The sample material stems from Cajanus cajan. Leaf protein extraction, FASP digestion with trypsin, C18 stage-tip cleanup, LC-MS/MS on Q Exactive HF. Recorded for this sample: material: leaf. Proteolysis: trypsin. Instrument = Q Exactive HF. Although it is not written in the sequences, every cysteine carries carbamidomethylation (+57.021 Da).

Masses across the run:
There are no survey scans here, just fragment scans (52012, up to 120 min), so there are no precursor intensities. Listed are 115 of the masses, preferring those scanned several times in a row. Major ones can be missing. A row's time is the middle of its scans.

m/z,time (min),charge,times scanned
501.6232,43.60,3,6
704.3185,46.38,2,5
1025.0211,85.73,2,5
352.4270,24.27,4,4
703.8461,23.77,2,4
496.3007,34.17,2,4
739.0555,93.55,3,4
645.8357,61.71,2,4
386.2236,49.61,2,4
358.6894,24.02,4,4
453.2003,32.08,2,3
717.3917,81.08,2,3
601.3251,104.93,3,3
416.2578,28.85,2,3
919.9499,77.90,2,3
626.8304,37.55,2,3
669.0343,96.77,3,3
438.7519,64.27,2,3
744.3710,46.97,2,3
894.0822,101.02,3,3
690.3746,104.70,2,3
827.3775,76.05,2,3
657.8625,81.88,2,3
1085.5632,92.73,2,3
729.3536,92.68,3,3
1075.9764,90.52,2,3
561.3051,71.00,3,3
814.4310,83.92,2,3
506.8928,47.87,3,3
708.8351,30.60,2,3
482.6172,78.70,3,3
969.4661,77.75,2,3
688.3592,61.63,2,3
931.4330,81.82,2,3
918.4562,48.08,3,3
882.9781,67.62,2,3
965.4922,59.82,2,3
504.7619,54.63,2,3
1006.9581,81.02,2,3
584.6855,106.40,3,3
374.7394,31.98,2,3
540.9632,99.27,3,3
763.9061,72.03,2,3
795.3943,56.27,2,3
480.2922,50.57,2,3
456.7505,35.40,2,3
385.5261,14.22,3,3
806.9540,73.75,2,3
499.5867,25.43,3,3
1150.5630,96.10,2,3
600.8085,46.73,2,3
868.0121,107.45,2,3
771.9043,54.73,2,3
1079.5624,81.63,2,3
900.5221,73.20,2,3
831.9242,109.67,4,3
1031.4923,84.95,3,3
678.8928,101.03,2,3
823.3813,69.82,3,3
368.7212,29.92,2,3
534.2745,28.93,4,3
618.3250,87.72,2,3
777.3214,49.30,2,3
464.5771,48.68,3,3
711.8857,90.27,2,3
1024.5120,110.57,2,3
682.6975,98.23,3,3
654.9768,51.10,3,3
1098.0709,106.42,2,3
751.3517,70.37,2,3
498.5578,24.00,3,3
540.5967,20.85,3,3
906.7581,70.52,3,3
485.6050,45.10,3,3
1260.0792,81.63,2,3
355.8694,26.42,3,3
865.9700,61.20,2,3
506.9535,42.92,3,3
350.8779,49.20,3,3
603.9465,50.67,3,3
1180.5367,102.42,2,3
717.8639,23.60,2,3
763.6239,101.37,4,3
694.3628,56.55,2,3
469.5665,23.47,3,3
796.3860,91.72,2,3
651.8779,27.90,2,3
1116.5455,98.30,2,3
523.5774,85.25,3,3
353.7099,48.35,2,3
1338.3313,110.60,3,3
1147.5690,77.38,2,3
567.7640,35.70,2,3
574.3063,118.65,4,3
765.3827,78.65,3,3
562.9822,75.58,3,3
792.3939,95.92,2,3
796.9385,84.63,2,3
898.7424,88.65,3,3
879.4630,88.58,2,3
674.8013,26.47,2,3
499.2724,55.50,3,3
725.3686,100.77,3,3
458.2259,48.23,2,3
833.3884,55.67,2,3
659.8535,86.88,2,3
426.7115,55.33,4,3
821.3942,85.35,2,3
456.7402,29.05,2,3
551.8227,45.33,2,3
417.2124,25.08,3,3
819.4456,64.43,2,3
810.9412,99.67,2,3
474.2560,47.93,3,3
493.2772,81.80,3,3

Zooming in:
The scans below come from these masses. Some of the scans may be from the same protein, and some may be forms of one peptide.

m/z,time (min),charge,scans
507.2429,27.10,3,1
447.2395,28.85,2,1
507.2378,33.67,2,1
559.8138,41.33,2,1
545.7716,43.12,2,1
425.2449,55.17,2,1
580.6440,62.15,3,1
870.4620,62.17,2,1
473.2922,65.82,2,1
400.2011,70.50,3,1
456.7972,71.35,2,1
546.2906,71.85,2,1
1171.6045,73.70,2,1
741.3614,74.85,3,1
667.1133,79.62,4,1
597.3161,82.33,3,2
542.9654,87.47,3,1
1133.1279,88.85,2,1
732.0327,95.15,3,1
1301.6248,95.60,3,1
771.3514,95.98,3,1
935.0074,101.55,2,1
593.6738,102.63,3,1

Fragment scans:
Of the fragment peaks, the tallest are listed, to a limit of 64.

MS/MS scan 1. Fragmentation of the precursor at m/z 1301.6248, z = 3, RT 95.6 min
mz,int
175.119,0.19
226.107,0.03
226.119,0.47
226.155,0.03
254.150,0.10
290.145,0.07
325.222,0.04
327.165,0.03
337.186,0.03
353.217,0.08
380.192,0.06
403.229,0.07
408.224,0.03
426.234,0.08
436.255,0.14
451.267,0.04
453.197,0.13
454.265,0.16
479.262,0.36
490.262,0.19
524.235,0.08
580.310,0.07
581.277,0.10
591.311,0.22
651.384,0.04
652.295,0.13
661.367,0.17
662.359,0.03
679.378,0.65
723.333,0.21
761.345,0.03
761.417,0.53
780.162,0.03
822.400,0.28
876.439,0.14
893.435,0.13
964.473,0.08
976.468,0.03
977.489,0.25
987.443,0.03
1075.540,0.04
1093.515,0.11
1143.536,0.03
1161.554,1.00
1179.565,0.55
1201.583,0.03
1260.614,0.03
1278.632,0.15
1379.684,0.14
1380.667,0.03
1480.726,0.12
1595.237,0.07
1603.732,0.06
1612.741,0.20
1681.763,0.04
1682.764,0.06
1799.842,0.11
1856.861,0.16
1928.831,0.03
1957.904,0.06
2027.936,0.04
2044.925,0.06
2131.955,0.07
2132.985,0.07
Marked peaks: no assignments
Leading candidate: unassigned

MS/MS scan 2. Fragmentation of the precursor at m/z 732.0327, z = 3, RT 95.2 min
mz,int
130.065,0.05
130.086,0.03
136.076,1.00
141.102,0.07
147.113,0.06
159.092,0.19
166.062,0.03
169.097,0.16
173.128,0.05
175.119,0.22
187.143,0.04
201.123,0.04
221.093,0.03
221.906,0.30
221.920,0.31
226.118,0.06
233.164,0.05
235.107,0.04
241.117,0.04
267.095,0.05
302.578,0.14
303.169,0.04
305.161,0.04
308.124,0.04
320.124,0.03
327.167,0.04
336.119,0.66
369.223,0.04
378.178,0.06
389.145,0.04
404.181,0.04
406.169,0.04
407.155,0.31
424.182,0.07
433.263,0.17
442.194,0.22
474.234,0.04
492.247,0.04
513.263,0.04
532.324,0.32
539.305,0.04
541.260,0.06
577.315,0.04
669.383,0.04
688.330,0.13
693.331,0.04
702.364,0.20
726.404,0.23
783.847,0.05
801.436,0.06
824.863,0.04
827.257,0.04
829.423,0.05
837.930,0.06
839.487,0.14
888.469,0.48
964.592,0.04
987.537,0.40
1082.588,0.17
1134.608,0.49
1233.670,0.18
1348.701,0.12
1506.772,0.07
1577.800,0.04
Marked peaks: 136.08 Imm-Y, 141.10 int(PA-CO), 169.10 int(PA), 175.12 y(1), 221.09 int(GY), 226.12 int(PAG), 235.11 int(YA), 308.12 a(3), 327.17 int(PAGT), 336.12 b(3), 389.15 b(4)-H2O, 407.16 b(4), 442.19 int(PAGTD), 539.31 y(4), 541.26 int(PAGTDV), 688.33 b(7), 702.36 y(5), 801.44 y(6), 829.42 y(15)-NH3²⁺, 837.93 y(15)²⁺, 888.47 y(7), 987.54 y(8), 1134.61 y(9), 1233.67 y(10), 1348.70 y(11), 1506.77 y(13), 1577.80 y(14)
Leading candidate: DGYAIPAGTDVFVSVYNLHR (0.99)
Protein: Cytochrome P450 97B2 (KK1_025378, A0A151SCY3)

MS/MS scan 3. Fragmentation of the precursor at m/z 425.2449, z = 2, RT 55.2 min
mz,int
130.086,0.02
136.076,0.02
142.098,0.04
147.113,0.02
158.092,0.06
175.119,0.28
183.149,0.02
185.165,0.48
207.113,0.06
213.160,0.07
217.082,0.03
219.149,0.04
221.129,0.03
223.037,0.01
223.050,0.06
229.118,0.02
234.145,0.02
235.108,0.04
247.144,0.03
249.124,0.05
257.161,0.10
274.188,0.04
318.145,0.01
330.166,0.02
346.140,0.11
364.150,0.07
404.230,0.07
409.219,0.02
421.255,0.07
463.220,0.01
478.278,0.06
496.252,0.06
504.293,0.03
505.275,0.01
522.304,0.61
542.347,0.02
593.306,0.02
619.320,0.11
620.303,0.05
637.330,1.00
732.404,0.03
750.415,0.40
Marked peaks: 158.09 y(1)-NH3, 175.12 y(1), 185.17 a(2), 213.16 b(2), 217.08 int(DT), 219.15 int(FV-CO), 221.13 int(TF-CO), 229.12 int(LD), 247.14 int(FV), 249.12 int(TF), 257.16 y(2)-NH3, 274.19 y(2), 330.17 int(LDT), 346.14 int(DTF-H2O), 364.15 int(DTF), 404.23 y(3)-NH3, 421.26 y(3), 463.22 int(DTFV), 504.29 y(4)-H2O, 505.28 y(4)-NH3, 522.30 y(4), 619.32 y(5)-H2O, 620.30 y(5)-NH3, 637.33 y(5), 732.40 y(6)-H2O, 750.42 y(6)
Leading candidate: VLDTFVR (0.99)
Protein: allantoinase (KK1_017493, A0A151T7B2)

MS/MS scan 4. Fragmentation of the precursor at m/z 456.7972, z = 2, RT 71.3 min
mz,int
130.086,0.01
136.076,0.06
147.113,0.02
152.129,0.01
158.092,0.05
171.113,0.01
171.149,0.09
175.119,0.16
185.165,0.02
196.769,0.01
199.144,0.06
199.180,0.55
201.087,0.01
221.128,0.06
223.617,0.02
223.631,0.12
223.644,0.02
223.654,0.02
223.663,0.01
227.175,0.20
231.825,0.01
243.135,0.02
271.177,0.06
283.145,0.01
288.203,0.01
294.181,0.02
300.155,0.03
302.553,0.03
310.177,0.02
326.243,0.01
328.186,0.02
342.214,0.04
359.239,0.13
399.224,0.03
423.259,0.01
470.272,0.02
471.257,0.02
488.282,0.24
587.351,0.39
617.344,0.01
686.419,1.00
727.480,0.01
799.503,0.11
Marked peaks: 158.09 y(1)-NH3, 171.15 int(VV-CO), 175.12 y(1), 199.14 int(VV), 199.18 a(2), 201.09 int(EA), 227.18 b(2), 271.18 y(2)-NH3, 288.20 y(2), 294.18 y(5)²⁺, 300.16 int(VEA), 310.18 int(VVE-H2O), 326.24 b(3), 328.19 int(VVE), 342.21 y(3)-NH3, 359.24 y(3), 399.22 int(VVEA), 470.27 y(4)-H2O, 471.26 y(4)-NH3, 488.28 y(4), 587.35 y(5), 686.42 y(6), 799.50 y(7)
Leading candidate: LIVVEALR (0.99)
Protein: Cytochrome P450 97B2 (KK1_025378, A0A151SCY3)

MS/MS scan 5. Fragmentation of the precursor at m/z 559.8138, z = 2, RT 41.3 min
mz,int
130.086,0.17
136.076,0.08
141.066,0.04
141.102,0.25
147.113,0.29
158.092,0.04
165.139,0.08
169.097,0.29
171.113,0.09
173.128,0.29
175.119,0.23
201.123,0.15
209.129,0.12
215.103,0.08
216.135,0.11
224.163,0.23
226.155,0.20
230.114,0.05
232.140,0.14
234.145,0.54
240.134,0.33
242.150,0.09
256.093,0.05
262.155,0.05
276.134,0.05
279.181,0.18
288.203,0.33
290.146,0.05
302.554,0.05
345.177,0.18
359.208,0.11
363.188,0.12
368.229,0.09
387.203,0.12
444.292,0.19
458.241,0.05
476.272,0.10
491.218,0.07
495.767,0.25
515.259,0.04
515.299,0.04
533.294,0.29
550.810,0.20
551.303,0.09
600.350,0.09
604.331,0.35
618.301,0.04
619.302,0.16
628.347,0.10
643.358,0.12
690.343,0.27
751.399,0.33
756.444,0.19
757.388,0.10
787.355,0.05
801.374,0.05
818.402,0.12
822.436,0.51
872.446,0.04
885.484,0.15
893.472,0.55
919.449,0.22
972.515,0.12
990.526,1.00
Marked peaks: 130.09 y(1)-NH3, 141.10 int(PA-CO), 147.11 y(1), 169.10 int(PA), 171.11 int(GL), 209.13 b(2)-NH3, 216.14 y(2)-H2O, 226.16 b(2), 234.15 y(2), 240.13 int(PAA), 242.15 int(AGL), 276.13 int(FAG), 279.18 b(3)-H2O, 345.18 y(3)-H2O, 363.19 y(3), 368.23 b(4), 387.20 int(PAAF), 458.24 int(PAAFA), 476.27 y(4), 495.77 y(10)²⁺, 515.26 int(PAAFAG), 515.30 b(5), 533.29 y(5), 550.81 precursor-H2O²⁺, 551.30 precursor-NH3²⁺, 604.33 y(6), 643.36 b(7), 751.40 y(7), 756.44 b(8), 822.44 y(8), 885.48 b(9), 893.47 y(9), 972.52 b(10), 990.53 y(10)
Leading candidate: KPAAFAGLESK (0.99)
Protein: allantoinase (KK1_017493, A0A151T7B2)
Further peaks fit a co-eluting peptide: SLTQASEDLR, charge 2, m/z 560.29; its peaks: 175.12 y(1), 201.12 b(2), 288.20 y(2), 619.30 y(5), 690.34 y(6), 818.40 y(7), 919.45 y(8)

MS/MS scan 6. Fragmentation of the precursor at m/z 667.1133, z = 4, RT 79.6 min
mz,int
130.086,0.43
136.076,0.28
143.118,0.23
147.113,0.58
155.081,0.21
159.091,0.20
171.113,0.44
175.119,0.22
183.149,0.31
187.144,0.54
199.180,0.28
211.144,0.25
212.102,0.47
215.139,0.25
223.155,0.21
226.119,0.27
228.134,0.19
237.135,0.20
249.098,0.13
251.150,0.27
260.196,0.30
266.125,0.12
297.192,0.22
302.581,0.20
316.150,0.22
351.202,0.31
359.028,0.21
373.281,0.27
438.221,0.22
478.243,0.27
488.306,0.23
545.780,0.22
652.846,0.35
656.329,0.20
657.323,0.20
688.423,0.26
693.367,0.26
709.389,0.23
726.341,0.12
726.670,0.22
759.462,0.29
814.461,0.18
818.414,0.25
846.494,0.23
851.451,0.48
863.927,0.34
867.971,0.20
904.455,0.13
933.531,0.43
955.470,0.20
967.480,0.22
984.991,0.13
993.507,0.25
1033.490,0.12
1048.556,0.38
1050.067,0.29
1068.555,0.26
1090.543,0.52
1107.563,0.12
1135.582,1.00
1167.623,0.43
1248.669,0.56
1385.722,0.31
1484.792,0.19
Marked peaks: 130.09 y(1)-NH3, 143.12 a(2), 147.11 y(1), 155.08 int(GP), 171.11 b(2), 183.15 int(PL-CO), 187.14 y(3)²⁺, 211.14 int(PL), 212.10 int(GGP), 223.16 int(HI-CO), 228.13 b(3), 237.14 int(HV), 251.15 int(HI), 260.20 y(2), 266.13 int(GAH), 316.15 int(LSD), 373.28 y(3), 488.31 y(4), 688.42 y(6), 693.37 y(13)²⁺, 709.39 b(14)²⁺, 759.46 y(7), 846.49 y(8), 851.45 y(25)³⁺, 867.97 y(16)²⁺, 933.53 y(9), 1048.56 y(10), 1050.07 y(20)²⁺, 1068.56 b(11), 1135.58 y(11), 1248.67 y(12), 1385.72 y(13), 1484.79 y(14)
Leading candidate: IGGPLEGAHVHIVHLSDSSASLDLIK (0.99)
Protein: allantoinase (KK1_017493, A0A151T7B2)

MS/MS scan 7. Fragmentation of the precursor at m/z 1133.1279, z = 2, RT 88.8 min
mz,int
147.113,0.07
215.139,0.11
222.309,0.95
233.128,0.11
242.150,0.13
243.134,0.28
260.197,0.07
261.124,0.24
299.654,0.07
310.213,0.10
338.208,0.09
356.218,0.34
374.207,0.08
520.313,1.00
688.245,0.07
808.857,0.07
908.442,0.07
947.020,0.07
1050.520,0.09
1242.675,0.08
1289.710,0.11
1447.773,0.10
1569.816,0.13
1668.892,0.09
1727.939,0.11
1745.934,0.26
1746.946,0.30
Marked peaks: no assignments
Leading candidate: unassigned

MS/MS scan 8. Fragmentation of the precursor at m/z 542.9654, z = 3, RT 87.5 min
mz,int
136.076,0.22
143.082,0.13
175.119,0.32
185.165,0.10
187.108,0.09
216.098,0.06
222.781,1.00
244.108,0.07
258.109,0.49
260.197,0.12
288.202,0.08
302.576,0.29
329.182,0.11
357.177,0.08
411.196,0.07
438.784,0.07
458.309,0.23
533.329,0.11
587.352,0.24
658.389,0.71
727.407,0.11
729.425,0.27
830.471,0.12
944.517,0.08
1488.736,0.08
Marked peaks: no assignments
Leading candidate: not identified

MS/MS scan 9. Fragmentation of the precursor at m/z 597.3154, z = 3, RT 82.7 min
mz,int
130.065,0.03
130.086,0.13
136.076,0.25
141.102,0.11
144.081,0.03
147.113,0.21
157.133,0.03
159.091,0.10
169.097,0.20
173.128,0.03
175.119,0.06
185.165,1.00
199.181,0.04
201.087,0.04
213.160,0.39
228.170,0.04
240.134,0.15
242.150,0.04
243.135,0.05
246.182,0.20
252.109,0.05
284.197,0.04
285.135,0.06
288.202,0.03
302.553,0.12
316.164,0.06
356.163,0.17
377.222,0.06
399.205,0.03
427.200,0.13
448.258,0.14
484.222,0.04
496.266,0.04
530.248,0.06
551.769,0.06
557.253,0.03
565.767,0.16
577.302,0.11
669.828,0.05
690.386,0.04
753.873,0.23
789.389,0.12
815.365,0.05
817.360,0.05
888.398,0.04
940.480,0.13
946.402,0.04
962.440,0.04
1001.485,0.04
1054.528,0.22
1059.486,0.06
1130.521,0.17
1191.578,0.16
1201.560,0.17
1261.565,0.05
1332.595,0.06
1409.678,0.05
Marked peaks: 130.09 y(1)-NH3, 136.08 Imm-Y, 141.10 int(AP-CO), 147.11 y(1), 169.10 int(AP), 185.17 a(2), 201.09 int(EA), 213.16 b(2), 228.17 y(2)-H2O, 240.13 int(APA), 243.14 int(LE), 246.18 y(2), 252.11 int(HN), 284.20 b(3), 285.14 int(FH), 316.16 int(PAF), 377.22 y(3), 448.26 y(4), 577.30 y(5), 669.83 y(11)²⁺, 690.39 y(6), 753.87 y(13)²⁺, 789.39 y(14)²⁺, 940.48 y(8), 1054.53 y(9), 1191.58 y(10), 1409.68 y(12)
Leading candidate: VIAPAFHNSYLEAMVK (0.99)
Protein: Cytochrome P450 97B2 (KK1_025378, A0A151SCY3)

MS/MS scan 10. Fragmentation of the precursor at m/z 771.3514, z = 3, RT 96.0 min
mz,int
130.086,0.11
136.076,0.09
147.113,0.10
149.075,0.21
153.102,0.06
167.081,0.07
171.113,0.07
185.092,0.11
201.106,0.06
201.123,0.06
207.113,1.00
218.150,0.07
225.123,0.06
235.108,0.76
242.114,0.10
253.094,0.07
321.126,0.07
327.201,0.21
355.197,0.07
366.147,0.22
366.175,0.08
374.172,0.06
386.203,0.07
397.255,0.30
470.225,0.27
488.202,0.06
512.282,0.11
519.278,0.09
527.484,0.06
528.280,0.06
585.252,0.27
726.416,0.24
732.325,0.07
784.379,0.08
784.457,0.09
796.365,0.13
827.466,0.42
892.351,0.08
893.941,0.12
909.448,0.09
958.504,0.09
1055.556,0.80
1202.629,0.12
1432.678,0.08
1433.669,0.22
Marked peaks: 130.09 y(1)-NH3, 147.11 y(1), 167.08 int(PS-H2O), 171.11 int(GI), 185.09 int(PS), 207.11 a(2), 235.11 b(2), 242.11 int(PSG), 253.09 int(DH), 355.20 y(6)-NH3²⁺, 366.15 b(3), 366.18 int(IDH), 397.26 y(3), 470.23 int(PSGID), 512.28 y(4), 519.28 y(9)-H2O²⁺, 528.28 y(9)²⁺, 585.25 int(PSGIDD), 726.42 y(6), 827.47 y(7), 893.94 y(16)²⁺, 958.50 y(8), 1055.56 y(9), 1202.63 y(10), 1432.68 y(12)
Leading candidate: SFMCPSGIDDFPMTTIDHIK (0.99)
Protein: allantoinase (KK1_017493, A0A151T7B2)

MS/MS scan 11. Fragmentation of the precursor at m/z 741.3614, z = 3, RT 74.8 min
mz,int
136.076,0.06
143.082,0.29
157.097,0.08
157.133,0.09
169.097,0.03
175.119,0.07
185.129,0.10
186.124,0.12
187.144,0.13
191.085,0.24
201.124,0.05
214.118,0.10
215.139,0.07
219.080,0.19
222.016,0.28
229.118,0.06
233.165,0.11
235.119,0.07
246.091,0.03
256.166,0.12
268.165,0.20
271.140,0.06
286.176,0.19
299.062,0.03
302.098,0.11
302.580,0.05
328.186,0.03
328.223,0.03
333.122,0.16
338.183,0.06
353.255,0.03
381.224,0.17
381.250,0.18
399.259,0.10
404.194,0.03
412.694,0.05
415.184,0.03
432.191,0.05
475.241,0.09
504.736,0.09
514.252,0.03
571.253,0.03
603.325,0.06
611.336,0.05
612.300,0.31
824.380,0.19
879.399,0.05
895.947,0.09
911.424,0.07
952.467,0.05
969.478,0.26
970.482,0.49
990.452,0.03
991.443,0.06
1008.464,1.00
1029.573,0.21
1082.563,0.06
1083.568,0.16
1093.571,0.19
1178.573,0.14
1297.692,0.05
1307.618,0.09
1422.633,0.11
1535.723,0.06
Marked peaks: no assignments
Leading candidate: no confident match

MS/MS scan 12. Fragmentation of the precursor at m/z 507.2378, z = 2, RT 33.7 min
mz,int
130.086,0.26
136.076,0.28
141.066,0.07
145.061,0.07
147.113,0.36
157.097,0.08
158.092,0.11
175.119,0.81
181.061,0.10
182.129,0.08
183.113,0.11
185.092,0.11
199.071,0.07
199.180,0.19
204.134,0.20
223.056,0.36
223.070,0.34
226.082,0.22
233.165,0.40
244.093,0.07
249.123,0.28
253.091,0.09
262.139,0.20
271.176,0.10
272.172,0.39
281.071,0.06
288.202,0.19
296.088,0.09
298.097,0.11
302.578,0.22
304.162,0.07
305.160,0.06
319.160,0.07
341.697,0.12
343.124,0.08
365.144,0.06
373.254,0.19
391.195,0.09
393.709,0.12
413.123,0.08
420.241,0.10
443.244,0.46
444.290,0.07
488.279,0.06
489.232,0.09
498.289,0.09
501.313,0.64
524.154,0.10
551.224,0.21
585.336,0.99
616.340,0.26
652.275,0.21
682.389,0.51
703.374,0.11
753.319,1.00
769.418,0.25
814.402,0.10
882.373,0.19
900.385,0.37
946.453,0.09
Marked peaks: 158.09 y(1)-NH3, 175.12 y(1), 233.17 a(2), 304.16 y(2), 391.20 y(3), 551.22 y(4), 652.28 y(5), 753.32 y(6), 882.37 y(7)-H2O, 900.39 y(7)
Leading candidate: IFTTCSER (0.98)
Protein: Cytochrome P450 97B2 (KK1_025378, A0A151SCY3)
Further peaks fit a co-eluting peptide: ENSPPDVVR, charge 2, m/z 506.76; its peaks: 244.09 b(2), 373.25 y(3), 585.34 y(5), 682.39 y(6), 769.42 y(7)

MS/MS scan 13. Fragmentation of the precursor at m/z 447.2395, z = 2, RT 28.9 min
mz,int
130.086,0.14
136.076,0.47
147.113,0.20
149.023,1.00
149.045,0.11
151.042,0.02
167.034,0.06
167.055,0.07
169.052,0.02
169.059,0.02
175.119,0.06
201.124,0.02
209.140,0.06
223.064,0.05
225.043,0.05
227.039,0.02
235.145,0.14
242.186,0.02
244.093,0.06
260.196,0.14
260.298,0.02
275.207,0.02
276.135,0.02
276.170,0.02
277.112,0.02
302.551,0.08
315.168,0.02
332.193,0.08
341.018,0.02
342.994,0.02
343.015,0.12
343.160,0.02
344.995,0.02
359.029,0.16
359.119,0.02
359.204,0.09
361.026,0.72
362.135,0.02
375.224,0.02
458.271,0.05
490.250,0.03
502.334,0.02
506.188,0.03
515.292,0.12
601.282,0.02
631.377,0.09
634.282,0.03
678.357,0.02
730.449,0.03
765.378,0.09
Marked peaks: 130.09 y(1)-NH3, 147.11 y(1), 242.19 y(2)-H2O, 260.20 y(2), 276.17 b(2), 375.22 y(3), 490.25 y(4), 601.28 y(5)-NH3, 634.28 b(5), 765.38 y(6)
Leading candidate: KFQDDLK (0.90)
Protein: Cytochrome P450 97B2 (KK1_025378, A0A151SCY3)

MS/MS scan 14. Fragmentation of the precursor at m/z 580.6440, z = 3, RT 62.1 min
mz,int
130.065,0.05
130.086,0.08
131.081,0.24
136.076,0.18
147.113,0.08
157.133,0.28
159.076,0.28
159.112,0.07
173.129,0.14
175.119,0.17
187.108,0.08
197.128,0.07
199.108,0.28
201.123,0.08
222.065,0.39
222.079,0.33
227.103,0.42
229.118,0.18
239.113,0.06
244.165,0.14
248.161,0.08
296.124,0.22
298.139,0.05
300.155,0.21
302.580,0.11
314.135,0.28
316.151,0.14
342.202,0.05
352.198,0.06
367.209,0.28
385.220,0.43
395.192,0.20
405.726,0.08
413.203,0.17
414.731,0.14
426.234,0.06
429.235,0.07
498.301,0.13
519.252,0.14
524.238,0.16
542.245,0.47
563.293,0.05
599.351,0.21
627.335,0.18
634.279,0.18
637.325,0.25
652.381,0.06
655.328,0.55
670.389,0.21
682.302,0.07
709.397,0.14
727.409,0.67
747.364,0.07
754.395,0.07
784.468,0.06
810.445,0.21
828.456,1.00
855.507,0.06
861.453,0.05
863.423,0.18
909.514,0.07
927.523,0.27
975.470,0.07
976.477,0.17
Marked peaks: 130.09 y(1)-NH3, 131.08 a(2), 147.11 y(1), 159.08 b(2), 248.16 y(2), 296.12 int(PES-H2O), 298.14 int(ESV-H2O), 314.14 int(PES), 316.15 int(ESV), 342.20 int(VEL), 352.20 int(TIH), 367.21 y(3)-H2O, 385.22 y(3), 405.73 y(8)-H2O²⁺, 413.20 int(PESV), 414.73 y(8)²⁺, 429.24 int(SVEL), 498.30 y(4), 542.25 int(PESVE), 599.35 y(5), 652.38 y(6)-H2O, 655.33 int(PESVEL), 670.39 y(6), 682.30 b(7)-H2O, 709.40 y(7)-H2O, 727.41 y(7), 810.45 y(8)-H2O, 828.46 y(8), 909.51 y(9)-H2O, 927.52 y(9)
Leading candidate: GTPESVELVTGATIHTK (0.99)
Protein: Cytochrome P450 97B2 (KK1_025378, A0A151SCY3)
Further peaks fit a co-eluting peptide: AIDLIDEAGSR, charge 2, m/z 580.30; its peaks: 175.12 y(1), 300.16 b(3), 519.25 y(5), 634.28 y(6), 747.36 y(7), 975.47 y(9)

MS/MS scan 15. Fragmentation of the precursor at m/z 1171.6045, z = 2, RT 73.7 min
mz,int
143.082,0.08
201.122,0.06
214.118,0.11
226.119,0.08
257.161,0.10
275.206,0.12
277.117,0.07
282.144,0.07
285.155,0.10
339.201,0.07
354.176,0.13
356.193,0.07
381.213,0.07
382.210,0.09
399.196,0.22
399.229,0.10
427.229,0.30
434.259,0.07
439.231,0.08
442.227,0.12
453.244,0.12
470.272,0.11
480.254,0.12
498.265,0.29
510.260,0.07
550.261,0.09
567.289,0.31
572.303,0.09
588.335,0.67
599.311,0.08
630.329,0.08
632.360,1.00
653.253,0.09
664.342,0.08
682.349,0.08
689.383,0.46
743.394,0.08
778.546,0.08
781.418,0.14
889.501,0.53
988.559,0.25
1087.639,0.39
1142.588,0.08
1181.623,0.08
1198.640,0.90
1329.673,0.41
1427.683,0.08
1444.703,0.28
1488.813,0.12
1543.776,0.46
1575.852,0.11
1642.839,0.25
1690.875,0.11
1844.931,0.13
Marked peaks: 143.08 b(2), 201.12 int(VT), 214.12 b(3), 226.12 int(QP), 257.16 a(4), 285.16 b(4), 399.20 b(6), 434.26 y(4), 439.23 int(PLNN), 470.27 a(7), 480.25 b(7)-H2O, 498.27 b(7), 567.29 int(PLNNQ), 599.31 b(8), 632.36 y(6), 664.34 int(PLNNQP), 682.35 b(9)-H2O, 743.39 y(7)-NH3, 781.42 b(10)-H2O, 1181.62 y(11)-NH3, 1198.64 y(11), 1329.67 y(12), 1427.68 y(13)-NH3, 1444.70 y(13), 1543.78 y(14), 1642.84 y(15), 1844.93 y(17)
Leading candidate: AAAAGGVTTVVDMPLNNQPTTVSK (0.99)
Protein: allantoinase (KK1_017493, A0A151T7B2)

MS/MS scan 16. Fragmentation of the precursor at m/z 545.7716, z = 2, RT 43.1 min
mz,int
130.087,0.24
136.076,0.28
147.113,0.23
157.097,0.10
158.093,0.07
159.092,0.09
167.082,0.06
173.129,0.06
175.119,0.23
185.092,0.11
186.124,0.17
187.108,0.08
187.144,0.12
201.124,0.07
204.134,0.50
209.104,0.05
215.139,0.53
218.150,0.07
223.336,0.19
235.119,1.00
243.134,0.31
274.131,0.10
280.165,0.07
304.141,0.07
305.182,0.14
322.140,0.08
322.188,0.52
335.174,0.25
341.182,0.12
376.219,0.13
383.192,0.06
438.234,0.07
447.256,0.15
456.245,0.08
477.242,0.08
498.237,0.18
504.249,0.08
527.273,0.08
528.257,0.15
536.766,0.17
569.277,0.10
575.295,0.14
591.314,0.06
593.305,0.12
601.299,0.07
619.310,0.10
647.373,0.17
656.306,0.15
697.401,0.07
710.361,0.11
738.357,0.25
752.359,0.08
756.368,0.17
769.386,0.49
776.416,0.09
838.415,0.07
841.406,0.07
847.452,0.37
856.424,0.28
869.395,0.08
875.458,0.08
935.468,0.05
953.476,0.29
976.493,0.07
Marked peaks: 130.09 y(1)-NH3, 136.08 Imm-Y, 147.11 y(1), 157.10 int(PS-CO), 167.08 int(PS-H2O), 173.13 int(SL-CO), 185.09 int(PS), 186.12 y(2)-H2O, 187.11 y(2)-NH3, 201.12 int(SL), 204.13 y(2), 235.12 b(2), 304.14 b(3)-H2O, 322.14 int(SAY), 335.17 y(3), 456.25 int(PSLSA), 477.24 y(9)²⁺, 498.24 y(4), 536.77 precursor-H2O²⁺, 569.28 y(5), 575.30 b(6)-H2O, 593.31 b(6), 619.31 int(PSLSAY), 656.31 y(6), 738.36 b(7)-H2O, 752.36 y(7)-NH3, 756.37 b(7), 769.39 y(7), 838.42 y(8)-H2O, 856.42 y(8), 869.40 b(8)-H2O, 935.47 y(9)-H2O, 953.48 y(9)
Leading candidate: HPSLSAYMGK (0.99)
Protein: allantoinase (KK1_017493, A0A151T7B2)

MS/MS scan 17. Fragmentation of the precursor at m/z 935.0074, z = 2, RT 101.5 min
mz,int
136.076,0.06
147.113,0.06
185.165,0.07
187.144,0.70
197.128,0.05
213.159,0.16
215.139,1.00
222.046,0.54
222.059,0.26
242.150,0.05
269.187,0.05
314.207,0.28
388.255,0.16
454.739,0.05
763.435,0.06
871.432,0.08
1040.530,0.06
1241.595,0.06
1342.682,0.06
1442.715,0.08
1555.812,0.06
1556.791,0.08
Marked peaks: no assignments
Leading candidate: no peptide assigned

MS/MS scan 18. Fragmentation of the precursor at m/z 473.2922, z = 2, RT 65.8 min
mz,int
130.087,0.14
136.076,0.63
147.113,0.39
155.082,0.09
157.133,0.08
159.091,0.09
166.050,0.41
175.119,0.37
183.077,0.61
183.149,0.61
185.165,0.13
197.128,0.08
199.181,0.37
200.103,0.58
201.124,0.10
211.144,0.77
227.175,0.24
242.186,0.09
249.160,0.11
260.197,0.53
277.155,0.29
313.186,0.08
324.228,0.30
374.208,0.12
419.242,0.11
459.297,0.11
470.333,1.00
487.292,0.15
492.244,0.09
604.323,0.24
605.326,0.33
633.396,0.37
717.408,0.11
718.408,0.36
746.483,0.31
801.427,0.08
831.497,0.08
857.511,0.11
Marked peaks: 130.09 y(1)-NH3, 136.08 Imm-Y, 147.11 y(1), 183.08 b(2)-NH3, 183.15 int(PI-CO), 199.18 int(II-CO), 200.10 b(2), 211.14 int(PI), 227.18 int(II), 242.19 y(2)-H2O, 249.16 int(LY-CO), 260.20 y(2), 277.16 int(LY), 313.19 b(3), 324.23 int(PII), 374.21 int(LYP), 470.33 y(4), 487.29 int(LYPI), 633.40 y(5), 746.48 y(6), 857.51 y(7)-NH3
Leading candidate: AQLYPIIK (0.99)
Protein: allantoinase (KK1_017493, A0A151T7B2)

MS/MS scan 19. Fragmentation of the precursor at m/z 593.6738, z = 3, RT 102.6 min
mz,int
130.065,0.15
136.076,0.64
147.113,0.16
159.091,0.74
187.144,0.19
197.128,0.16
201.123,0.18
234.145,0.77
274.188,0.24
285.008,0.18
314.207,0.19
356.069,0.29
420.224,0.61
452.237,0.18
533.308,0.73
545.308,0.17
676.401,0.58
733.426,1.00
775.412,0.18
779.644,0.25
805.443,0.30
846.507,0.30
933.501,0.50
Marked peaks: 136.08 Imm-Y, 147.11 y(1), 159.09 Imm-W, 201.12 int(LS), 234.15 y(2), 314.21 int(LSI), 420.22 y(3), 533.31 y(4), 545.31 b(5)-H2O, 676.40 b(6), 733.43 y(6), 805.44 b(7), 846.51 y(7), 933.50 b(8)
Leading candidate: KYGLTLEQLSILWSK (0.90); alternatively KYGLTLEQLSLLWSK (0.05)
Protein: allantoinase (KK1_017493, A0A151T7B2)

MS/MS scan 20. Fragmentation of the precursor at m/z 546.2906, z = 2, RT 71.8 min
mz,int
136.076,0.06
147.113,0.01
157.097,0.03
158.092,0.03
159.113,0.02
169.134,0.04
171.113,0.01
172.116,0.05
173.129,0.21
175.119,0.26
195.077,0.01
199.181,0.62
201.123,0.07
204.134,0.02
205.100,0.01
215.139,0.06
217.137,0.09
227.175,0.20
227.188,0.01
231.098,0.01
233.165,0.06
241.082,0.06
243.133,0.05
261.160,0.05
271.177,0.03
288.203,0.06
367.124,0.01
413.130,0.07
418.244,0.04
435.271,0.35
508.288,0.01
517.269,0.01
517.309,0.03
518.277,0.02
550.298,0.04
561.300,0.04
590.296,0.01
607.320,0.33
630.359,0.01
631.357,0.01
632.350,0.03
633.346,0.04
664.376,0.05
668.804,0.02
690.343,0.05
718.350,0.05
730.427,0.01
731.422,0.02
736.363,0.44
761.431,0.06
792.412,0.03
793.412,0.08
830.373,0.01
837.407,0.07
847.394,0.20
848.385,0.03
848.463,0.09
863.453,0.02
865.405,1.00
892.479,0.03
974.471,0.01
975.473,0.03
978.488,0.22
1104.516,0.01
Marked peaks: 158.09 y(1)-NH3, 175.12 y(1), 199.18 a(2), 215.14 int(LE-CO), 227.18 b(2), 233.17 int(FL-CO), 243.13 int(LE), 261.16 int(FL), 271.18 y(2)-NH3, 288.20 y(2), 418.24 y(3)-NH3, 435.27 y(3), 550.30 y(4), 590.30 y(5)-NH3, 607.32 y(5), 718.35 y(6)-H2O, 736.36 y(6), 847.39 y(7)-H2O, 848.39 y(7)-NH3, 865.41 y(7), 978.49 y(8)
Leading candidate: LLEEGDFLR (0.99)
Protein: allantoinase (KK1_017493, A0A151T7B2)
Further peaks fit a co-eluting peptide: MISPFLTQR, charge 2, m/z 546.80; its peaks: 517.31 y(4), 664.38 y(5), 761.43 y(6), 848.46 y(7)

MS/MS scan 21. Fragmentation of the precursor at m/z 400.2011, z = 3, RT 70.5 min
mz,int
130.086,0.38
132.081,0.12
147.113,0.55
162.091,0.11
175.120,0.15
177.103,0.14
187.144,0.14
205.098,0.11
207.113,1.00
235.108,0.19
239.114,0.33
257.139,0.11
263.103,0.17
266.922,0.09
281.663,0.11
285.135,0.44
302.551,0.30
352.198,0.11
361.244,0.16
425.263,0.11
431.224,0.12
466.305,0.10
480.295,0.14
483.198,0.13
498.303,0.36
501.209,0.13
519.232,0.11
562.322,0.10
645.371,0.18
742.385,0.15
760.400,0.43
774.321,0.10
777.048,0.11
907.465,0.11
Marked peaks: 130.09 y(1)-NH3, 147.11 y(1), 177.10 a(2), 205.10 b(2), 352.20 int(HTL), 361.24 y(3), 480.30 y(4)-H2O, 498.30 y(4), 501.21 int(DFHT), 645.37 y(5), 742.39 y(6)-H2O, 760.40 y(6), 907.47 y(7)
Leading candidate: FGSFDFHTLK (0.99)
Protein: Amine oxidase domain-containing protein (KK1_048443, A0A151QLY7)

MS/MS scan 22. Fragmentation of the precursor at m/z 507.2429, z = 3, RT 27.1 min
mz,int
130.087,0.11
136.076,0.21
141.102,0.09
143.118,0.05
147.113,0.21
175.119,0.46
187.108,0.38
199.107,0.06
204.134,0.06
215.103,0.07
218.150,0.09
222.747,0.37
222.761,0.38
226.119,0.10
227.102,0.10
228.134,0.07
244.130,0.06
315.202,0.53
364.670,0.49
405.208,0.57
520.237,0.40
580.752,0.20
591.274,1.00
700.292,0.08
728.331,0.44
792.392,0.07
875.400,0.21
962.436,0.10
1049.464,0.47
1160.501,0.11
Marked peaks: 175.12 y(1), 187.11 int(DV-CO), 215.10 int(DV), 226.12 b(2)-H2O, 227.10 b(2)-NH3, 228.13 int(VQ), 244.13 b(2), 315.20 a(3), 364.67 y(6)²⁺, 405.21 y(3), 520.24 y(4), 580.75 y(10)-NH3²⁺, 591.27 y(5), 728.33 y(6), 792.39 b(7), 875.40 y(7), 962.44 y(8), 1049.46 y(9), 1160.50 y(10)-NH3
Leading candidate: KDVQSSFHADTER (0.99)
Protein: Carboxypeptidase (KK1_025555, A0A151SCW5)

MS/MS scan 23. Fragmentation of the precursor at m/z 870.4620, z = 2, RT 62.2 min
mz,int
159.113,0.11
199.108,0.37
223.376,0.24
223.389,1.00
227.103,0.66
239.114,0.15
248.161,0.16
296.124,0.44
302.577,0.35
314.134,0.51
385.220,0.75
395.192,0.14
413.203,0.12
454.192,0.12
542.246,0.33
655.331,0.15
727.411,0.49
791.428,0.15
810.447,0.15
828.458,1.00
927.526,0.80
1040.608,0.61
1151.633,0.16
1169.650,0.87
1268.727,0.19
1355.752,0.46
Same neutral mass as scan 14, at another charge and at about the same time. The peaks in common include scan 14's y(2), y(3), y(7), y(8) and y(9).
Marked peaks: 199.11 int(TP), 227.10 int(PE), 239.11 int(HT), 248.16 y(2), 296.12 int(PES-H2O), 314.13 int(PES), 385.22 y(3), 413.20 int(PESV), 454.19 b(5)-H2O, 542.25 int(PESVE), 655.33 int(PESVEL), 727.41 y(7), 791.43 y(15)²⁺, 810.45 y(8)-H2O, 828.46 y(8), 927.53 y(9), 1040.61 y(10), 1151.63 y(11)-H2O, 1169.65 y(11), 1268.73 y(12), 1355.75 y(13)
Leading candidate: GTPESVELVTGATIHTK (0.99)
Protein: Cytochrome P450 97B2 (KK1_025378, A0A151SCY3)

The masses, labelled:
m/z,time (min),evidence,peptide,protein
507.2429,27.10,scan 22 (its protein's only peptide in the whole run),KDVQSSFHADTER,Carboxypeptidase (A0A151SCW5) (rests on one peptide)
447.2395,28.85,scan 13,KFQDDLK,Cytochrome P450 97B2 (A0A151SCY3)
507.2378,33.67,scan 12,IFTTCSER,Cytochrome P450 97B2 (A0A151SCY3)
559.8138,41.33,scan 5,KPAAFAGLESK,allantoinase (A0A151T7B2)
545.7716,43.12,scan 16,HPSLSAYMGK,allantoinase (A0A151T7B2)
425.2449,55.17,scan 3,VLDTFVR,allantoinase (A0A151T7B2)
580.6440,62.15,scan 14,GTPESVELVTGATIHTK,Cytochrome P450 97B2 (A0A151SCY3)
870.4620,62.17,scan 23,GTPESVELVTGATIHTK,Cytochrome P450 97B2 (A0A151SCY3)
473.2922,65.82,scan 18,AQLYPIIK,allantoinase (A0A151T7B2)
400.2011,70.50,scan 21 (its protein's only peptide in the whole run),FGSFDFHTLK,Amine oxidase domain-containing protein (A0A151QLY7) (rests on one peptide)
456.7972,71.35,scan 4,LIVVEALR,Cytochrome P450 97B2 (A0A151SCY3)
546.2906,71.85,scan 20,LLEEGDFLR,allantoinase (A0A151T7B2)
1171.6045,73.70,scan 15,AAAAGGVTTVVDMPLNNQPTTVSK,allantoinase (A0A151T7B2)
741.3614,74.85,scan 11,unlabelled,-
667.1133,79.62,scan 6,IGGPLEGAHVHIVHLSDSSASLDLIK,allantoinase (A0A151T7B2)
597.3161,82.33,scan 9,VIAPAFHNSYLEAMVK,Cytochrome P450 97B2 (A0A151SCY3)
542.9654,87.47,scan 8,unlabelled,-
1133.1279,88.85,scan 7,unlabelled,-
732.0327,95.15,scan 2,DGYAIPAGTDVFVSVYNLHR,Cytochrome P450 97B2 (A0A151SCY3)
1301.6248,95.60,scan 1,unlabelled,-
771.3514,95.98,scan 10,SFMCPSGIDDFPMTTIDHIK,allantoinase (A0A151T7B2)
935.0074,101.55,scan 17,unlabelled,-
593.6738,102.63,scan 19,KYGLTLEQLSILWSK,allantoinase (A0A151T7B2)

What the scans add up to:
- Scans 2, 4, 9, 12, 13, 14 and 23: 6 peptides of Cytochrome P450 97B2 (KK1_025378, A0A151SCY3). These scans cover residues 140-163, 253-259, 376-383, 411-430 and 518-534 of its 548 residues.
- Scans 3, 5, 6, 10, 15, 16, 18, 19 and 20: 9 peptides of allantoinase (KK1_017493, A0A151T7B2). These scans cover residues 30-37, 130-153, 201-220, 286-311, 383-391, 412-437, 469-478 and 484-490 of its 512 residues.